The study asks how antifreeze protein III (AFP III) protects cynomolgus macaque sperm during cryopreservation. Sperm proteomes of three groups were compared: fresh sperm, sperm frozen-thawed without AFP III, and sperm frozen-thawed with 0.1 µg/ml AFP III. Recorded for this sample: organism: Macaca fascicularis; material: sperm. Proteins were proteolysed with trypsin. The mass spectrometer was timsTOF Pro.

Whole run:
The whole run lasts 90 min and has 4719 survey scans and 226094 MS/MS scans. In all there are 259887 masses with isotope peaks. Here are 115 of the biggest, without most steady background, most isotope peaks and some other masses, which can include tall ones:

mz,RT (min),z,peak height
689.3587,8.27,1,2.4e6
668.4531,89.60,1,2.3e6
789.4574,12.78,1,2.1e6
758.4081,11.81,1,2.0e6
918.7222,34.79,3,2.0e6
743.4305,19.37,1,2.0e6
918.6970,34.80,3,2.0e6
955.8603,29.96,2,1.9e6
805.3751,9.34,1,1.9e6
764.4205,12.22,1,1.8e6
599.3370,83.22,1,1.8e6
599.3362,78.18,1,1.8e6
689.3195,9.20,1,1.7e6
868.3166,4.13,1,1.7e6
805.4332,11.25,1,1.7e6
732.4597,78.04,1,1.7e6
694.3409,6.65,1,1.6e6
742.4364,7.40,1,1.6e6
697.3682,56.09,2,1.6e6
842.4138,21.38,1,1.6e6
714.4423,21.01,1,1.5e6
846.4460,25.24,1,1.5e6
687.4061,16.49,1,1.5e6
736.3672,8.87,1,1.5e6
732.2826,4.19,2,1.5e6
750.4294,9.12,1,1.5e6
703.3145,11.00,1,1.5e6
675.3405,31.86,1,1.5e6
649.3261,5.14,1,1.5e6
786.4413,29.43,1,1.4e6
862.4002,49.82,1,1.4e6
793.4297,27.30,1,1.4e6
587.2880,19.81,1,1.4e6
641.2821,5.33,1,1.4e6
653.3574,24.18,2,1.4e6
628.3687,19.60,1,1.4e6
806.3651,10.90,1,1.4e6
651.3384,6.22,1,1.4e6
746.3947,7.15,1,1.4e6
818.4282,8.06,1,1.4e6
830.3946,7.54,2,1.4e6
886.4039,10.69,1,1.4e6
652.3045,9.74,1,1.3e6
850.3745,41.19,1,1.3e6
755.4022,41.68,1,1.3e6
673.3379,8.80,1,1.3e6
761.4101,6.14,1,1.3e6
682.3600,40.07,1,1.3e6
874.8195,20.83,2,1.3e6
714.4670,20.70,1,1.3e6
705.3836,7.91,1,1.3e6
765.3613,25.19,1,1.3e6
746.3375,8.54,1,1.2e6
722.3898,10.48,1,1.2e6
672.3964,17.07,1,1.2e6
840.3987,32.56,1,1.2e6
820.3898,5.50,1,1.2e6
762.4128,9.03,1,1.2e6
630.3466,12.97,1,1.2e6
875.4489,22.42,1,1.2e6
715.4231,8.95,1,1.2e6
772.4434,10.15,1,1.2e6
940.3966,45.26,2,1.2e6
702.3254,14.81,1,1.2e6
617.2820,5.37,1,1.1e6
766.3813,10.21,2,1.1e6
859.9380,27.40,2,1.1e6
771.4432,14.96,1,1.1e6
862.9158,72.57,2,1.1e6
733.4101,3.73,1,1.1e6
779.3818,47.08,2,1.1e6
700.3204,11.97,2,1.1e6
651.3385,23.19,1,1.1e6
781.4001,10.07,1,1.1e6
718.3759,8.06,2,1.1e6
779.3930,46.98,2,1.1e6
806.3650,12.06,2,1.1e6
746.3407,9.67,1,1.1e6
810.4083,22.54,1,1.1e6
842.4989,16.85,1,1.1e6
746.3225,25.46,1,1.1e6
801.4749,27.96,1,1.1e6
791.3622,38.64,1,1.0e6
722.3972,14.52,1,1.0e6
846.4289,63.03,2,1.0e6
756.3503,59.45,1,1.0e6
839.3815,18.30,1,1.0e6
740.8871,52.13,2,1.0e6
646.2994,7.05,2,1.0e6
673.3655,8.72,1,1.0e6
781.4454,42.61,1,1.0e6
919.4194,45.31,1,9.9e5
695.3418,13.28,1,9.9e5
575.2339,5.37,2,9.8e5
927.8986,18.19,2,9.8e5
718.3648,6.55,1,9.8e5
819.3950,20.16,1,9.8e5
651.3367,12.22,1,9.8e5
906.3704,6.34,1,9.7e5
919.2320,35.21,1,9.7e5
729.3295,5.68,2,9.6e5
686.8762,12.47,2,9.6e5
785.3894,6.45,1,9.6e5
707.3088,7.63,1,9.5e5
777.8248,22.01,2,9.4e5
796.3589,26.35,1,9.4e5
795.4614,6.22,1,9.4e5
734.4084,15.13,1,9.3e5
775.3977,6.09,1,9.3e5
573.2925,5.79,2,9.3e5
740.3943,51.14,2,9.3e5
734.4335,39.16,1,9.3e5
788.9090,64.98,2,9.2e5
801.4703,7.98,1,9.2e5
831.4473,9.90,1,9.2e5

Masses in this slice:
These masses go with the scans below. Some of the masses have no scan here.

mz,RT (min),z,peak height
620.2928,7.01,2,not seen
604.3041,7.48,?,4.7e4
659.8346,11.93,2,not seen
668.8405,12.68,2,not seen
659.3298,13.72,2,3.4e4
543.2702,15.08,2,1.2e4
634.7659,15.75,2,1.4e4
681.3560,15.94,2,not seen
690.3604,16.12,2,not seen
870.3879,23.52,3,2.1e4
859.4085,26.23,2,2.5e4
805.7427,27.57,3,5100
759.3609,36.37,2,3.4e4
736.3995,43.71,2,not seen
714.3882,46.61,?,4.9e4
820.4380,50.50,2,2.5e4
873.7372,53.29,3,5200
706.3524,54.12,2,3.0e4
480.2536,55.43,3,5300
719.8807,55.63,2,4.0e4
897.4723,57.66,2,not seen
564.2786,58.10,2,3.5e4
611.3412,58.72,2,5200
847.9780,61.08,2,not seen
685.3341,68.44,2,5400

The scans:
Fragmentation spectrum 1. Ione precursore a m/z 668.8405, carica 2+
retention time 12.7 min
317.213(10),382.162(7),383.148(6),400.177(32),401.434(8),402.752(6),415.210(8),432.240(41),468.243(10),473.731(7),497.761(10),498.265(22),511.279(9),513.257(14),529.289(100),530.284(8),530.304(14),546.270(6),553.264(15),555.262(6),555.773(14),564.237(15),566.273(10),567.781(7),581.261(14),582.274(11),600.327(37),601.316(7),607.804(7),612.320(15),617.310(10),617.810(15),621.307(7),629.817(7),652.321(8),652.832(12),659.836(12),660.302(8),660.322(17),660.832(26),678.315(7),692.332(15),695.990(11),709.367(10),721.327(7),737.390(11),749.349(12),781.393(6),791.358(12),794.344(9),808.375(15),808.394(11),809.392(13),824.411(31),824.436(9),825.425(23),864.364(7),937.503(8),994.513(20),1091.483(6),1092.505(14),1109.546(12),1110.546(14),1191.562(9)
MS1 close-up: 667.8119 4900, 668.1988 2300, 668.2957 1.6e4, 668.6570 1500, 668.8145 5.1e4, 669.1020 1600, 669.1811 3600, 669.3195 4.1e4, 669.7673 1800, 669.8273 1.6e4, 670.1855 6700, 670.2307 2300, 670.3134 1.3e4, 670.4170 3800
Best hit: NLDGISHAPN[+0.9840]AVK 0.98
Fragment assignments:
529.289	y5
432.240	y4
600.327	y6
400.177	b4
994.513	y10
660.322	precursor-17^2
1110.546	y11 M+1
1092.505	y11-17
513.257	b5
791.358	b8-17
659.836	precursor-18^2
1109.546	y11
582.274	b6-18
737.390	y7
808.394	b8
317.213	y3
497.761	y10^2
824.436	y8
937.503	y9
415.210	y4-17
382.162	b4-18
383.148	b4-17
546.270	y11-18^2
1091.483	b11

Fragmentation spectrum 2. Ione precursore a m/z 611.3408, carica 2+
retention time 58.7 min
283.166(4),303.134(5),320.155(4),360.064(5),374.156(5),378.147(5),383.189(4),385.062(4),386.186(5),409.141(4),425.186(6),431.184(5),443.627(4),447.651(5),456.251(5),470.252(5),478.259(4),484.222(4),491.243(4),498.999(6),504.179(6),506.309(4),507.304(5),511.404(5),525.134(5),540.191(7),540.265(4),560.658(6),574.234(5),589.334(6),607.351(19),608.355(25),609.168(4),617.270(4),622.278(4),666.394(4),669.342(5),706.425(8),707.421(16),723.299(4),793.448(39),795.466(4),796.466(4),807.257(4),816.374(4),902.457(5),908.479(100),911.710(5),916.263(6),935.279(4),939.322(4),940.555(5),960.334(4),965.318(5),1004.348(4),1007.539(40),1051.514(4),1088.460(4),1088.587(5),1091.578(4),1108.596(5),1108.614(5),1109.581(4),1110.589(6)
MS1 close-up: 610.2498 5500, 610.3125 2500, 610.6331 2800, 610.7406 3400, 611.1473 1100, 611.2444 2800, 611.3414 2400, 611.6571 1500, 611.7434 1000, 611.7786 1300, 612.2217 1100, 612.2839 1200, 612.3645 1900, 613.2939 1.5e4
Best hit: ITVDSVTAFLR 0.99
Fragment assignments:
908.479	y8
1007.539	y9
793.448	y7
607.351	y5
706.425	y6
589.334	y5-18
1108.596	y10
1091.578	y10-17
506.309	y4

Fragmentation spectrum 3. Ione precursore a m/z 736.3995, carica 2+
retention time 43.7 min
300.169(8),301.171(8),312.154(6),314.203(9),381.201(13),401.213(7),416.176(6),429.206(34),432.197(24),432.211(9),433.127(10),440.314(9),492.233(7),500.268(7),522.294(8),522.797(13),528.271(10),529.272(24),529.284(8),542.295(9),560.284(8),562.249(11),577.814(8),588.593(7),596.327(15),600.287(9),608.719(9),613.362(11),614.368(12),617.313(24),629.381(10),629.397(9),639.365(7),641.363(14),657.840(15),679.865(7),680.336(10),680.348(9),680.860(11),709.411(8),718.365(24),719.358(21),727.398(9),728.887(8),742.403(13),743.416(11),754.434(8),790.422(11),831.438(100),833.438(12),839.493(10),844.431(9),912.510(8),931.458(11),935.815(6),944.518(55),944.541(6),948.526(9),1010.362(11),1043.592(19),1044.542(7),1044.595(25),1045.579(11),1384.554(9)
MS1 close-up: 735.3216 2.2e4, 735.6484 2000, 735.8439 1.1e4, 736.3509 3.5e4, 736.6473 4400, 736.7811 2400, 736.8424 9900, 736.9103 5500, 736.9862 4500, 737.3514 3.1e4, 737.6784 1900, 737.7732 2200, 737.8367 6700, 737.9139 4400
Best hit: LWEVLLTGKPC[+57.0215]R 0.99
Fragment assignments:
831.438	y7
429.206	b3
617.313	y5
718.365	y6
432.197	y3
1043.592	y9
641.363	b5
613.362	a5
528.271	b4
727.398	precursor-18^2
600.287	y5-17
577.814	y10-18^2
300.169	b2
522.294	y9^2
754.434	b6
560.284	y4
912.510	b8
401.213	a3
679.865	y11^2
944.541	y8

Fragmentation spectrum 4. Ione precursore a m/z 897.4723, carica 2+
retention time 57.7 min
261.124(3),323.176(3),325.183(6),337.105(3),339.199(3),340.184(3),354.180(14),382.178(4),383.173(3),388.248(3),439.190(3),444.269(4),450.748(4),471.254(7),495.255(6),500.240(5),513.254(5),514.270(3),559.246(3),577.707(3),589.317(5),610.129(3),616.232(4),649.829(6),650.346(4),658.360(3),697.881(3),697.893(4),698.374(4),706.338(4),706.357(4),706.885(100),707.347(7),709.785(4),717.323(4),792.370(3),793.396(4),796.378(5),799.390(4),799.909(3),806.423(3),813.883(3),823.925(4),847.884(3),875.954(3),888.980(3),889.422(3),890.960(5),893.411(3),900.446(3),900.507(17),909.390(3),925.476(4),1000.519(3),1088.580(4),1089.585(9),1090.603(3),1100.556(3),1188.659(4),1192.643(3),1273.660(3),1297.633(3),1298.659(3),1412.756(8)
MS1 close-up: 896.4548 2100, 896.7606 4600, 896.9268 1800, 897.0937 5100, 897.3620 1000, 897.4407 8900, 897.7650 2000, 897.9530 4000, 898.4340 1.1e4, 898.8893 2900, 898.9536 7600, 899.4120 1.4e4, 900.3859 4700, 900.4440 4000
Best hit: no confident match

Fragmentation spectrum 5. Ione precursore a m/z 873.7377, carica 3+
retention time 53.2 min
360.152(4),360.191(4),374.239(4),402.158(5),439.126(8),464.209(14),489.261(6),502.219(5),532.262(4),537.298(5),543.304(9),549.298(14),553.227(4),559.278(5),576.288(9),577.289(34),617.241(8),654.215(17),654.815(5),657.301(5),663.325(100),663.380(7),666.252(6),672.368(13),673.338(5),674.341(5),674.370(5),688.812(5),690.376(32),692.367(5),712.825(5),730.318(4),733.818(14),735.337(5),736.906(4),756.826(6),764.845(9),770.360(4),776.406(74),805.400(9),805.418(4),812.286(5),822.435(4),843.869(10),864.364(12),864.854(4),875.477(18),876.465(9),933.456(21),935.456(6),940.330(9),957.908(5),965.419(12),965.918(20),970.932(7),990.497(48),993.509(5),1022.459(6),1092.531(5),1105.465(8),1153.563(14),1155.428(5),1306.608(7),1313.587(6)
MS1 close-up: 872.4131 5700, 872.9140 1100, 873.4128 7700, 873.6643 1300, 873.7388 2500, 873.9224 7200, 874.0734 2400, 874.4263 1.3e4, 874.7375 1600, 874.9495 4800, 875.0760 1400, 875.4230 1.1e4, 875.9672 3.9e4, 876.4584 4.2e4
Best hit: FTSQLLDQGTSQC[+57.0215]YDVLSSDVQK 0.99
Fragment assignments:
663.325	y6
776.406	y7
577.289	b5
690.376	b6
933.456	b8
965.918	y17^2 M+1
875.477	y8
549.298	a5
464.209	b4
1153.563	y10
672.368	b6-18
965.419	y17^2
843.869	y15^2
805.400	b7
764.845	y13^2
576.288	y5
439.126	int(C[+57.0215]YD)
1306.608	b12
1313.587	y11
489.261	y4
559.278	b5-18
712.825	y12-17^2
402.158	int(DQGT)
657.301	y11^2
374.239	y3

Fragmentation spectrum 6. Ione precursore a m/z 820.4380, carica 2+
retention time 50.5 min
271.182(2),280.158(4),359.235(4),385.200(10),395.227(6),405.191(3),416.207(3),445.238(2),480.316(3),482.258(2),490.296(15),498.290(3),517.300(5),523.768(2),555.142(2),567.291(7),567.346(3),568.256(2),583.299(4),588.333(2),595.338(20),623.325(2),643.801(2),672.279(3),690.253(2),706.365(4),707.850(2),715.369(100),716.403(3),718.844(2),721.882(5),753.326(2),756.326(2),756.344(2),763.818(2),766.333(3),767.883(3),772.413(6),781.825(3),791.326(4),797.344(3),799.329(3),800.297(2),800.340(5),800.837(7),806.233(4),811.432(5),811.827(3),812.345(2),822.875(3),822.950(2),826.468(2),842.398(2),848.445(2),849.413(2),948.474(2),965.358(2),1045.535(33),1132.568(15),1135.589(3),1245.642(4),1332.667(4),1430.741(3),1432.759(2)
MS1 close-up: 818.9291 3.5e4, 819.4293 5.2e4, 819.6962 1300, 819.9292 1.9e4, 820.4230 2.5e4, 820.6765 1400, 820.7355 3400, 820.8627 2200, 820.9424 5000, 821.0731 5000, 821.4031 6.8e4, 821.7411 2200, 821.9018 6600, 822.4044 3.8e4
Best hit: PLPSLSPTMQAGTIAR 0.90
Fragment assignments:
715.369	y14^2
1045.535	y10
595.338	b6
1132.568	y11
490.296	b5-18
395.227	b4
811.432	precursor-18^2
517.300	y5
1245.642	y12
359.235	y3
706.365	y14-18^2
1332.667	y13
583.299	int(PSLSPT)
567.346	a6
716.403	y7
482.258	int(PSLSP)
623.325	y12^2
948.474	y9
588.333	y6

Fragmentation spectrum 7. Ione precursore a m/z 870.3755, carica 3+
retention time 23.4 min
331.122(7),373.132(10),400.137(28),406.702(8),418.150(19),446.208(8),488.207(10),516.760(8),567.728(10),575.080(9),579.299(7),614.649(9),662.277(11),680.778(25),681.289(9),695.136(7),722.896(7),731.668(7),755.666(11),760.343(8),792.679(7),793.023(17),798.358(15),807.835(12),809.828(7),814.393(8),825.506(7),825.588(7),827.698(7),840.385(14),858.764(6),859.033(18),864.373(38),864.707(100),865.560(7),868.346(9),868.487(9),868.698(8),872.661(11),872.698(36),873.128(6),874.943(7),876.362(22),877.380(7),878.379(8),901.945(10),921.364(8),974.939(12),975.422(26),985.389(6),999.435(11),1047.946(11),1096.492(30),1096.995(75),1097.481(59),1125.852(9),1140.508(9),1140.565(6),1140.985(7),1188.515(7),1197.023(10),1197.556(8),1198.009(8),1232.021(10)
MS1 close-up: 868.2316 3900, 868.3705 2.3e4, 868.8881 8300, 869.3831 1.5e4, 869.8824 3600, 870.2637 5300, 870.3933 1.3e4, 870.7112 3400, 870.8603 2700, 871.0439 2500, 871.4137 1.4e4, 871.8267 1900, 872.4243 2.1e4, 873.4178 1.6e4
Best hit: ESNSPFPVHPGTPEC[+57.0215]C[+57.0215]THEGLEK 0.85
Fragment assignments:
864.707	precursor-17^3
1096.995	y19^2 M+1
864.373	precursor-18^3
1096.492	y19^2
400.137	b4-18
876.362	y15^2
418.150	b4
840.385	b8-18
807.835	y14^2
1047.946	y18^2
662.277	b6
1232.021	b22^2
1197.023	y21^2
760.343	y20^3
809.828	b15-18^2
331.122	b3
1188.515	y21-17^2

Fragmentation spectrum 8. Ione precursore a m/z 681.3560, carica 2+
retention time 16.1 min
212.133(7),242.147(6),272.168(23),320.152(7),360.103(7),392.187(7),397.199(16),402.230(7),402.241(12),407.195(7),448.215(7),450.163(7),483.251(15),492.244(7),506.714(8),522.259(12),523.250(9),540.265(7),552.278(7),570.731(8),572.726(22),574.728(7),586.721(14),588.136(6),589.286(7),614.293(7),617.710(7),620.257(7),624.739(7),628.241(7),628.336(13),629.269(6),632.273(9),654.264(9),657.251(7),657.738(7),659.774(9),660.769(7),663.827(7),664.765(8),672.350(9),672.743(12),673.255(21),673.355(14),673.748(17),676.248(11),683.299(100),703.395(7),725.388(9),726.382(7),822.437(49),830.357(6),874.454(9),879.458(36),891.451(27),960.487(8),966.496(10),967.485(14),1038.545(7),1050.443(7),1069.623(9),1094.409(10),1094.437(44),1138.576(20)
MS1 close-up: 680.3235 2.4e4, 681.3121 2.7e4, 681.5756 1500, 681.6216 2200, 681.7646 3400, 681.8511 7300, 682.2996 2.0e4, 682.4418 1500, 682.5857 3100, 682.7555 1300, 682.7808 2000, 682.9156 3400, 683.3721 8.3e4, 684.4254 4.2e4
Best hit: QIAT[-18.0106]SGPPPEGGLR 0.60 or QIATS[-18.0106]GPPPEGGLR 0.10
Too few site-determining ions to place the modification firmly.
Fragment assignments (top candidate):
822.437	y8
879.458	y9
483.251	b5
628.336	y6
522.259	b6-18
402.241	y4
966.496	y10
725.388	y7
672.350	precursor-18^2
523.250	b6-17
540.265	b6
552.278	y12-17^2
242.147	b2

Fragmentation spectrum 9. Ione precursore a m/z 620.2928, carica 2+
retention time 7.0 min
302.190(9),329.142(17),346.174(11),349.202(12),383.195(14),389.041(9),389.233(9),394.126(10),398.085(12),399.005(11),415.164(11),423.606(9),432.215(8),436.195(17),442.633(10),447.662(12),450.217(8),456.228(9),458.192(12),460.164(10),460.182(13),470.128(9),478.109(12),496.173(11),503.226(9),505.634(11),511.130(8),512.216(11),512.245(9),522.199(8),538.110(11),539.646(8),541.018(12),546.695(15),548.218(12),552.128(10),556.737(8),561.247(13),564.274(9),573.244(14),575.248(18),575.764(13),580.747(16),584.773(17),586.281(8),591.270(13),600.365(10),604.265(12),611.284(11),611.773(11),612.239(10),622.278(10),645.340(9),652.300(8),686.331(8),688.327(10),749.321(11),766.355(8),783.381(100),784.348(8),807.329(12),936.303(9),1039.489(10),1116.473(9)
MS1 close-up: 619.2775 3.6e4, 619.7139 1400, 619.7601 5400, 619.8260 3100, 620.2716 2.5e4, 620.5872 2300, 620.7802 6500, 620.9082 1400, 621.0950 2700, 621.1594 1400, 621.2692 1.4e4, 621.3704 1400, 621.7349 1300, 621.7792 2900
Best hit: AEQQPIHTC[+57.0215]R 0.99
Fragment assignments:
783.381	y6
584.773	y9^2
329.142	b3
436.195	y3
383.195	y6-18^2
573.244	y4
575.764	y9-18^2
611.773	precursor-17^2
611.284	precursor-18^2
1039.489	y8
456.228	y7^2
766.355	y6-17
686.331	y5

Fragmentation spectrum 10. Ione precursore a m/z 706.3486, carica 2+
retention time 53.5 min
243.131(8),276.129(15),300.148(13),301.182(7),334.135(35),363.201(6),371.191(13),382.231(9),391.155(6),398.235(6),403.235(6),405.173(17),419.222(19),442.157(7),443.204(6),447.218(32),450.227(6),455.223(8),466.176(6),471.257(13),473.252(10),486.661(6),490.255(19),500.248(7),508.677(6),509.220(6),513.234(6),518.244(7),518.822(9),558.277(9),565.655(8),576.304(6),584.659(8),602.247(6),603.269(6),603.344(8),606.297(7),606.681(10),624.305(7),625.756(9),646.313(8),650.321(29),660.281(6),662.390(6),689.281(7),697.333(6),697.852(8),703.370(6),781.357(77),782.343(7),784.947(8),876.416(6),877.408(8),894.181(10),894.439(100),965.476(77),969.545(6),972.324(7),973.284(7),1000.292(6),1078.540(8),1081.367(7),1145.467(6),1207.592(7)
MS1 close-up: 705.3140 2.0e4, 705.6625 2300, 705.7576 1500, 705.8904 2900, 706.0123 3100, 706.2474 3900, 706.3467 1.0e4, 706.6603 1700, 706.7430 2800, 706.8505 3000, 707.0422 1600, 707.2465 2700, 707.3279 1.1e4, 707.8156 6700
Best hit: FGELALMYNTPR 0.99
Fragment assignments:
894.439	y7
965.476	y8
781.357	y6
334.135	b3
447.218	b4
650.321	y5
419.222	a4
371.191	int(GELA)
877.408	y7-17
243.131	int(EL)
500.248	b5-18
624.305	y11-17^2
1207.592	y10

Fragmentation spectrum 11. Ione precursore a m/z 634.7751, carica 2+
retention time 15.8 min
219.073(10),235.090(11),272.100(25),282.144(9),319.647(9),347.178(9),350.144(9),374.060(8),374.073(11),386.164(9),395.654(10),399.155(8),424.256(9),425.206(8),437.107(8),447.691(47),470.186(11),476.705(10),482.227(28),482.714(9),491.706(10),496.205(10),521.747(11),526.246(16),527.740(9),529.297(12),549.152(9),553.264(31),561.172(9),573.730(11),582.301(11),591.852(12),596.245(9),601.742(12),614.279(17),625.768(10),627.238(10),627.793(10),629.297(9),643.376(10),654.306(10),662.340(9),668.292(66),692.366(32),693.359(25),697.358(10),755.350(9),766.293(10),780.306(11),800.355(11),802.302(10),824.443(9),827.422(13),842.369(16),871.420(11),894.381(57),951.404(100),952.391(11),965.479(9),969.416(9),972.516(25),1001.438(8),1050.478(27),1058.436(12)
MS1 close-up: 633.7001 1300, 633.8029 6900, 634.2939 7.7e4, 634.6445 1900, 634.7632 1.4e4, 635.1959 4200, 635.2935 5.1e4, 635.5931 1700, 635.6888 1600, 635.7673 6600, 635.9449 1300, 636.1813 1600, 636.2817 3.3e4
Best hit: SMVGPEDAGSYR 0.99
Fragment assignments:
951.404	y9
668.292	y6
894.381	y8
447.691	y8^2
553.264	y5
482.227	y4
1050.478	y10
780.306	y7-17
625.768	precursor-18^2
219.073	b2
425.206	y3

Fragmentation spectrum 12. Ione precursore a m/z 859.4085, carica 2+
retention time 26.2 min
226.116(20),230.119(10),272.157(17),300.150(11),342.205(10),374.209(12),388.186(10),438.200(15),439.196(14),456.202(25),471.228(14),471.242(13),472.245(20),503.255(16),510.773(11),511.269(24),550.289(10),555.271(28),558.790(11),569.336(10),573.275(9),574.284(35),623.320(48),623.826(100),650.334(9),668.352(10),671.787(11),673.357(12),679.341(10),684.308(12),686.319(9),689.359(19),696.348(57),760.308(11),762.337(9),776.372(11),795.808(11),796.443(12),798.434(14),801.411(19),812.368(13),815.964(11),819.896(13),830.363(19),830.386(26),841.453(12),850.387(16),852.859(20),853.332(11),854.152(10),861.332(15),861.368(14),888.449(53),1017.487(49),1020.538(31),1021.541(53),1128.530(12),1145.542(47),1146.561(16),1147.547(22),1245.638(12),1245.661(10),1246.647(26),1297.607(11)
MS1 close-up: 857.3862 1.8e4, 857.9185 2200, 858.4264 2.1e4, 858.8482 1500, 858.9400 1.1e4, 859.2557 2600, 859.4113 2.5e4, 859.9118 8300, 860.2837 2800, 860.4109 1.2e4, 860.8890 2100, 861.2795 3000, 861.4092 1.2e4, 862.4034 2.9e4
Best hit: DALSSVQESQVAQ[+0.9840]QAR 0.90 or DALSSVQESQVAQQ[+0.9840]AR 0.05
Too few site-determining ions to place the modification firmly.
Fragment assignments (top candidate):
888.449	y8
1017.487	y9
1145.542	y10
574.284	y5
555.271	b6-18
830.386	b8
456.202	b5-18
801.411	y7
272.157	a3
503.255	y4
812.368	b8-18
1128.530	y10-17
374.209	y3
684.308	b7-17
673.357	y6
300.150	b3
573.275	y10^2

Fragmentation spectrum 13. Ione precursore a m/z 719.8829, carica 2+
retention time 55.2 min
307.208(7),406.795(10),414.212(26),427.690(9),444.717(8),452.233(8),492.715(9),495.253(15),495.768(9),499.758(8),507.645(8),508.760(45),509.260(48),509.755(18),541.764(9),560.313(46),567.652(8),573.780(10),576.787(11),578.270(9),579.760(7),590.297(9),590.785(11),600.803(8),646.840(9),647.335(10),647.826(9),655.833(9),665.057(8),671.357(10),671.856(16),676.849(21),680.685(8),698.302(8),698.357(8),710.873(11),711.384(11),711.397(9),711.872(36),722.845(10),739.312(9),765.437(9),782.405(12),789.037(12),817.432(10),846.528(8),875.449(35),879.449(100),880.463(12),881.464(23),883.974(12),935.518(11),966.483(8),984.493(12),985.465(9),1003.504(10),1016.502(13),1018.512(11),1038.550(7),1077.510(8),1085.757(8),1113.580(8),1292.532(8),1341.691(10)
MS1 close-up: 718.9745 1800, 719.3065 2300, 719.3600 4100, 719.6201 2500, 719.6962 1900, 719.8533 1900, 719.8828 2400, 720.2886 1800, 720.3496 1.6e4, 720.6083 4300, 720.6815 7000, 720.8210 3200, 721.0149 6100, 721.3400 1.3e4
Best hit: PPLQQSLDHYLK 0.95
Fragment assignments:
879.449	b8
509.260	b9^2 M+1
560.313	y4
508.760	b9^2
875.449	y7
414.212	int(HYL)
671.856	y11^2 M+1
1016.502	b9
710.873	precursor-18^2
711.384	precursor-17^2
1341.691	y11
1003.504	y8
671.357	y11^2
590.297	b10^2
646.840	b11^2
1113.580	y9-18
499.758	b9-18^2

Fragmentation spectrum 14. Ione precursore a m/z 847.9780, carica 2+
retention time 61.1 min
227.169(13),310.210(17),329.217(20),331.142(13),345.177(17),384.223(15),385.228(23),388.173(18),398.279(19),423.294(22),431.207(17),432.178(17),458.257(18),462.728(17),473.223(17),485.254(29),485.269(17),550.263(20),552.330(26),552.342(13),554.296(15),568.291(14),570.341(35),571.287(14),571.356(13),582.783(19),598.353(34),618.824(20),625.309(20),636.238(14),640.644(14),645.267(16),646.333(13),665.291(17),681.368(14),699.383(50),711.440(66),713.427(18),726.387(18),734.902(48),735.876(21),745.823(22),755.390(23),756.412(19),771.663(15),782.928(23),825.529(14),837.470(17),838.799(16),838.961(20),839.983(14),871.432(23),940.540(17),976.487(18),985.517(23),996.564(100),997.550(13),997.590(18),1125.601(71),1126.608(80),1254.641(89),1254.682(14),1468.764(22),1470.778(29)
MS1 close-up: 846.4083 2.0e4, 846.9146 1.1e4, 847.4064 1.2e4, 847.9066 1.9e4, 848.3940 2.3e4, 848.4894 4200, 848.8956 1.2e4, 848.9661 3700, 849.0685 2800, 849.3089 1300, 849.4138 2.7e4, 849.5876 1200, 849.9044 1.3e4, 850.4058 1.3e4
Best hit: IITLEEGDIILTGT[-18.0106]PK 0.80 or IITLEEGDIILT[-18.0106]GTPK 0.05
Too few site-determining ions to place the modification firmly.
Fragment assignments (top candidate):
996.564	y10
1254.641	y12
1126.608	y11 M+1
1125.601	y11
711.440	y7
699.383	b6
734.902	y14^2
570.341	b5
598.353	y6
782.928	y15-17^2
871.432	b8
423.294	b4-18
1468.764	y14
838.961	precursor-18^2
618.824	y12-18^2
756.412	b7
726.387	y14-17^2
473.223	int(TLEE)
310.210	b3-18
485.269	y5
554.296	y11-18^2
384.223	y4
681.368	b6-18
227.169	b2
552.342	b5-18

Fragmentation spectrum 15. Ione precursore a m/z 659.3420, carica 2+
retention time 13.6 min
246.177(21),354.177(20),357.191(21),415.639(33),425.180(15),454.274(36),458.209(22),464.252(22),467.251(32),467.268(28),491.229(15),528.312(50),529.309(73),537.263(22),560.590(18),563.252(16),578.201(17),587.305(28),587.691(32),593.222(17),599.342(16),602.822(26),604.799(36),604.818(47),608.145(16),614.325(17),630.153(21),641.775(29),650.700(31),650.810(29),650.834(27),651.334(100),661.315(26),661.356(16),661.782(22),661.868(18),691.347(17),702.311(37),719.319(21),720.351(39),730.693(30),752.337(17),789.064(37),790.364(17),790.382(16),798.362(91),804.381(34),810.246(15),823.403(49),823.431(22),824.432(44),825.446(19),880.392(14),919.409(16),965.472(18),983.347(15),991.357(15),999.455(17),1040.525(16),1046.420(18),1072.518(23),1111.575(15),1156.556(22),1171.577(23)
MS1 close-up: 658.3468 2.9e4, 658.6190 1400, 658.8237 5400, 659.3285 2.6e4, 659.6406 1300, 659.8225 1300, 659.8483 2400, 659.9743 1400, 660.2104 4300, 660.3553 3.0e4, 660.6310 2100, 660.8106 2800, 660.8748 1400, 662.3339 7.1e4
Best hit: NLD[-18.0106]GISHAPNAVK 0.25
Fragment assignments:
528.312	y5
702.311	b7-17
650.834	precursor-17^2
1171.577	b12
1072.518	b11
823.431	y8
537.263	y11-17^2
246.177	y2
599.342	y6
790.382	b8

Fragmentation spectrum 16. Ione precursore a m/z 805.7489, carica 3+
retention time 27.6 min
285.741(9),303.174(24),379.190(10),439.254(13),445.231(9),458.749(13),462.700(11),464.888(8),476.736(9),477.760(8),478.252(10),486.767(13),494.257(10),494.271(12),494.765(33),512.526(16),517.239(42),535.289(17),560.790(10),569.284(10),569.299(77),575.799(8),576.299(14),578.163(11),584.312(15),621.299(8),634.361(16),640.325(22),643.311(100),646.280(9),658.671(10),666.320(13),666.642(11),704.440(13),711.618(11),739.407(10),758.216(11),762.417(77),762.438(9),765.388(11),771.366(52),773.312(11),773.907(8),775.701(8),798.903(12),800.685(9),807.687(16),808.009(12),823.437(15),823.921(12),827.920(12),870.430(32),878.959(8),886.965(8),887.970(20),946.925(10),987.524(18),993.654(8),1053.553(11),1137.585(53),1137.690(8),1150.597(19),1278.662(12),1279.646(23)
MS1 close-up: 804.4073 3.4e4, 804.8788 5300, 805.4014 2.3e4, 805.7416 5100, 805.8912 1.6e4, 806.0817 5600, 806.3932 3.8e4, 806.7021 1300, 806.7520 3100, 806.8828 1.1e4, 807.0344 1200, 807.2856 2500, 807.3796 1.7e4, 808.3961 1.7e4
Best hit: VQHAVVQPGAYQPGLVQPGADQR 0.99
Fragment assignments:
643.311	y6
569.299	y11^2
762.417	b7
1137.585	y11
771.366	y7
517.239	int(PGAYQ)
870.430	y8
303.174	y2
1150.597	b11
987.524	b10
535.289	b5
634.361	b6
458.749	b9^2
1278.662	b12
494.271	b10^2
560.790	y11-17^2
575.799	b11^2
886.965	b17^2

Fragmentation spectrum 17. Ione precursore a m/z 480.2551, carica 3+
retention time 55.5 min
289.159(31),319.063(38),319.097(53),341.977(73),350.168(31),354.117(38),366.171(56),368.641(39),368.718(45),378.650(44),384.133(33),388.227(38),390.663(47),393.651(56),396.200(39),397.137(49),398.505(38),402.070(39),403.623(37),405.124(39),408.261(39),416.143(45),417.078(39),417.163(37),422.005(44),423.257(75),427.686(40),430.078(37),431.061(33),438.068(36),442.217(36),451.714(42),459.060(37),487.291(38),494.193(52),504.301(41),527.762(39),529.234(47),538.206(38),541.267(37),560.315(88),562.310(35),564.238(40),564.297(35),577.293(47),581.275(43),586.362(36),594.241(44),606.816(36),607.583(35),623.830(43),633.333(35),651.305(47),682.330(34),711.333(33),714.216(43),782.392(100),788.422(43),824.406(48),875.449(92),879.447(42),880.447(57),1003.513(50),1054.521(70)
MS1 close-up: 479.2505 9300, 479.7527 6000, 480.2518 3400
The same neutral mass as scan 13, in a different charge state and at about the same time. Shared peaks include that scan's b8, y4, y7 and y8.
Best hit: PPLQQSLDHYLK 0.65
Fragment assignments:
875.449	y7
560.315	y4
423.257	y3
1003.513	y8
581.275	b10-18^2
788.422	y6
879.447	b8
633.333	b6-18

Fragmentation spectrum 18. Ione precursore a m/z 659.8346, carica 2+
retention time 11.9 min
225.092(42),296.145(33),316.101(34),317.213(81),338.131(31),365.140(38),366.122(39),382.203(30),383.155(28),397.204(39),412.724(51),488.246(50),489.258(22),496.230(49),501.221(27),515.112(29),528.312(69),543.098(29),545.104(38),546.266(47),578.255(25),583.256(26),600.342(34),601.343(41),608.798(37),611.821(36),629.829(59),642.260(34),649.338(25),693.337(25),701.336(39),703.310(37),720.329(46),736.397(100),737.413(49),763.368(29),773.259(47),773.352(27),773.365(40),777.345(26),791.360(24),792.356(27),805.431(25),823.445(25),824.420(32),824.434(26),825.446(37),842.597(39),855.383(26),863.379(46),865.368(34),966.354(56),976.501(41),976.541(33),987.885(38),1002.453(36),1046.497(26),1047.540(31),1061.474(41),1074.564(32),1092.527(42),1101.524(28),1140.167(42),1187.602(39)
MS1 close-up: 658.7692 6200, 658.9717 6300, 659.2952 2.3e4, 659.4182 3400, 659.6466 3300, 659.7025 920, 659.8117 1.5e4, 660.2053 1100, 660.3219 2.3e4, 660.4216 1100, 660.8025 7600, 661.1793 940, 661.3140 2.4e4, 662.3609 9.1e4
Best hit: none found

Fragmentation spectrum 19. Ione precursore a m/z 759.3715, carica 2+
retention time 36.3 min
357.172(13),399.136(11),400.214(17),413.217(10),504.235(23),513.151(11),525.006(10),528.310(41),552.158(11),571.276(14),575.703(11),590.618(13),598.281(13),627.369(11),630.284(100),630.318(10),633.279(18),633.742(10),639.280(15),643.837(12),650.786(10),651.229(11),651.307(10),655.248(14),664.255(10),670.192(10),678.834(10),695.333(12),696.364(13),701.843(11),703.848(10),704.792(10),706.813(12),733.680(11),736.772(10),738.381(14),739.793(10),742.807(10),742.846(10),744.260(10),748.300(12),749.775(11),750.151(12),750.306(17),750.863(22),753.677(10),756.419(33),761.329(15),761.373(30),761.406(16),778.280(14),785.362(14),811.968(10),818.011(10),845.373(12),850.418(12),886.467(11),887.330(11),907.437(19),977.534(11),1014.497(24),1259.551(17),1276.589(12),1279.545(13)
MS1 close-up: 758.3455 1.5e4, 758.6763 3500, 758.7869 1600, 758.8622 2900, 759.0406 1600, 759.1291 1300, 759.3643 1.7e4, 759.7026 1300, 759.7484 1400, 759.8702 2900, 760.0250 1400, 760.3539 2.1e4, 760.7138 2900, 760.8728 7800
Best hit: LQDFEEEVKPIGN 0.99
Fragment assignments:
630.284	y11-17^2
528.310	y5
756.419	y7
1014.497	y9
504.235	b4
633.279	b5
1259.551	y11-17
400.214	y4
357.172	b3
1276.589	y11
627.369	y6

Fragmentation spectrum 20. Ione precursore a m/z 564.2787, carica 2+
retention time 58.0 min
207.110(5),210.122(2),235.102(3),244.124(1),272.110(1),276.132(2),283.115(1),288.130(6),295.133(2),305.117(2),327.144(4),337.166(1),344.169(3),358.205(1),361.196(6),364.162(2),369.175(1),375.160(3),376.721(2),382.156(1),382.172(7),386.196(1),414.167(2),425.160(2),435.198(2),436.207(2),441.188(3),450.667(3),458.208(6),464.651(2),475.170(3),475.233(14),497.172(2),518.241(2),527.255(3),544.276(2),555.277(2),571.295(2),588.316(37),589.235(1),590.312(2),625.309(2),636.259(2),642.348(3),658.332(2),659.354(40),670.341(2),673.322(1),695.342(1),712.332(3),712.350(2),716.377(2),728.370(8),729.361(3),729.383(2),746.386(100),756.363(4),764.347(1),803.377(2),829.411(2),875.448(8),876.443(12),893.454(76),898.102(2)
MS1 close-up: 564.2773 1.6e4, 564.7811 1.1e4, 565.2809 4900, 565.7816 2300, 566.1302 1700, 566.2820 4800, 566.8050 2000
Best hit: SFFSALNWR 0.99
Fragment assignments:
746.386	y6
893.454	y7
659.354	y5
588.316	y4
475.233	y3
875.448	y7-18
728.370	y6-18
382.172	b3
458.208	y3-17
361.196	y2
207.110	a2
344.169	y2-17
235.102	b2
729.361	y6-17
364.162	b3-18
555.277	precursor-18^2
571.295	y4-17

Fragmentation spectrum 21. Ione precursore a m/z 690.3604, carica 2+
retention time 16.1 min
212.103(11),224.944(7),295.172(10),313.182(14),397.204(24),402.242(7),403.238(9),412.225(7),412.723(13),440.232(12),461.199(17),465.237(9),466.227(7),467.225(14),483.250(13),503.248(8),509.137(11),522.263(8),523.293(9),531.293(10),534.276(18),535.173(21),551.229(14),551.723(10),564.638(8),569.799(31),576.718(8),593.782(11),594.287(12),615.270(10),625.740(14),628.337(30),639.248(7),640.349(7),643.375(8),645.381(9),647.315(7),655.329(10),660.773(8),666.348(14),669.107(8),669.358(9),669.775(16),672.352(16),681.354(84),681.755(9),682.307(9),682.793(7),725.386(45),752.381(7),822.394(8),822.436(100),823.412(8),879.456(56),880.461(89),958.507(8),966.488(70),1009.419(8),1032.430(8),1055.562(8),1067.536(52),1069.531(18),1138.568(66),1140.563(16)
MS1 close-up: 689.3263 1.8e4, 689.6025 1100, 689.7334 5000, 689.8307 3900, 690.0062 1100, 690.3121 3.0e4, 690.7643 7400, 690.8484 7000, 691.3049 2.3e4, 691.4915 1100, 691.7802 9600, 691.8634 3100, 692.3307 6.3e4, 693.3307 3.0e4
Best hit: QIATSGPPPEGGLR 0.99
Fragment assignments:
822.436	y8
681.354	precursor-18^2
966.488	y10
1138.568	y12
879.456	y9
1067.536	y11
725.386	y7
569.799	y12^2
628.337	y6
397.204	b4-17
534.276	y11^2
313.182	b3
483.250	b5-18
440.232	y9^2
655.329	b7
531.293	y5
295.172	b3-18
402.242	y4
752.381	b8

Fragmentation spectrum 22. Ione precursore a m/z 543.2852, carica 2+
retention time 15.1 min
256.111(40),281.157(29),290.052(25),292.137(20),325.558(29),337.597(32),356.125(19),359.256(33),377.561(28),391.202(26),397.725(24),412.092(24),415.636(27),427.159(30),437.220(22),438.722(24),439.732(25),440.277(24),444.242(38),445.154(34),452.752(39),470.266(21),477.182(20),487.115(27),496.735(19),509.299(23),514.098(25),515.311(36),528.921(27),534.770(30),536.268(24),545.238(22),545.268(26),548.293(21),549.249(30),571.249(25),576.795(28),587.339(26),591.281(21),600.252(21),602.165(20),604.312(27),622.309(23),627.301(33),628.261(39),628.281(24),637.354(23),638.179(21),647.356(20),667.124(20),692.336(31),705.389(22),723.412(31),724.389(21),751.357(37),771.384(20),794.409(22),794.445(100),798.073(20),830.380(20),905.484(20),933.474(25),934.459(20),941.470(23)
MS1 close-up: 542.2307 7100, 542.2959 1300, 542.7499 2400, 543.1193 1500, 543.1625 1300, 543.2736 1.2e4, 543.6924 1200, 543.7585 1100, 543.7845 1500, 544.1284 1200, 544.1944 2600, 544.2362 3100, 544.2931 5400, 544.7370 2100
Best hit: YQAHAGPITK 0.60
Fragment assignments:
794.445	y8
452.752	y9-18^2
515.311	y5
723.412	y7
534.770	precursor-17^2
571.249	b5
397.725	y8^2
628.281	b6
440.277	y4-18
705.389	y7-18
905.484	y9-17

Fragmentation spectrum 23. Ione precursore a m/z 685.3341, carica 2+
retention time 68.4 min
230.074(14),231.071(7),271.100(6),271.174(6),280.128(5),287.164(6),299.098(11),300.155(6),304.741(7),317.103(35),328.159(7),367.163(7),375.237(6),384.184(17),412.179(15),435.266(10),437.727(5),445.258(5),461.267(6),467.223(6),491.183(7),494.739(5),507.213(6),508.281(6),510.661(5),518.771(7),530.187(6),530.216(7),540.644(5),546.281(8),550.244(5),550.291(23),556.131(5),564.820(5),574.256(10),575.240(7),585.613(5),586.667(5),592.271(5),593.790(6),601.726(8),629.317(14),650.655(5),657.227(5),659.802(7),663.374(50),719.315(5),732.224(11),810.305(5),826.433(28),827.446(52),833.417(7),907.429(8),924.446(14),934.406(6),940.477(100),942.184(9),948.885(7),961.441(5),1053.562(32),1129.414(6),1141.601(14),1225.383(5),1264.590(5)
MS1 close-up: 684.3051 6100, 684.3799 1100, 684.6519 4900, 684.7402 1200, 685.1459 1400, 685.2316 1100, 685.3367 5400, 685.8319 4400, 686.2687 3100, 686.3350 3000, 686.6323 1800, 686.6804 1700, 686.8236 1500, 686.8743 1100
Best hit: DNSINYLDFLR 0.99
Fragment assignments:
940.477	y7
663.374	y5
317.103	b3
1053.562	y8
826.433	y6
550.291	y4
412.179	b4-18
230.074	b2
299.098	b3-18
435.266	y3
518.771	y8-17^2
271.174	y2-17

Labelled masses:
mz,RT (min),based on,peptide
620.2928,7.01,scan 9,AEQQPIHTC[+57.0215]R
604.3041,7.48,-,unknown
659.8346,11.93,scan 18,unknown
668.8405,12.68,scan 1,NLDGISHAPN[+0.9840]AVK
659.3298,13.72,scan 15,NLD[-18.0106]GISHAPNAVK (only a guess)
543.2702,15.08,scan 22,YQAHAGPITK (uncertain)
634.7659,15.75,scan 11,SMVGPEDAGSYR
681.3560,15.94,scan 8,QIAT[-18.0106]SGPPPEGGLR (uncertain)
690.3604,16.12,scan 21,QIATSGPPPEGGLR
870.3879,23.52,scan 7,ESNSPFPVHPGTPEC[+57.0215]C[+57.0215]THEGLEK
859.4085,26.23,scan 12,DALSSVQESQVAQ[+0.9840]QAR (site uncertain)
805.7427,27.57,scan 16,VQHAVVQPGAYQPGLVQPGADQR
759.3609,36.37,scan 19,LQDFEEEVKPIGN
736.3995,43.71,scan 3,LWEVLLTGKPC[+57.0215]R
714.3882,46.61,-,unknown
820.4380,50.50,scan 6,PLPSLSPTMQAGTIAR
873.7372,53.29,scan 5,FTSQLLDQGTSQC[+57.0215]YDVLSSDVQK
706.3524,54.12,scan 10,FGELALMYNTPR
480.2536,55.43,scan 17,PPLQQSLDHYLK (uncertain)
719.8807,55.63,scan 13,PPLQQSLDHYLK
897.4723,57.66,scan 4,unknown
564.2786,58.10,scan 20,SFFSALNWR
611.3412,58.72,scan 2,ITVDSVTAFLR
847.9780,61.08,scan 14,IITLEEGDIILTGT[-18.0106]PK (site uncertain)
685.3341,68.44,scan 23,DNSINYLDFLR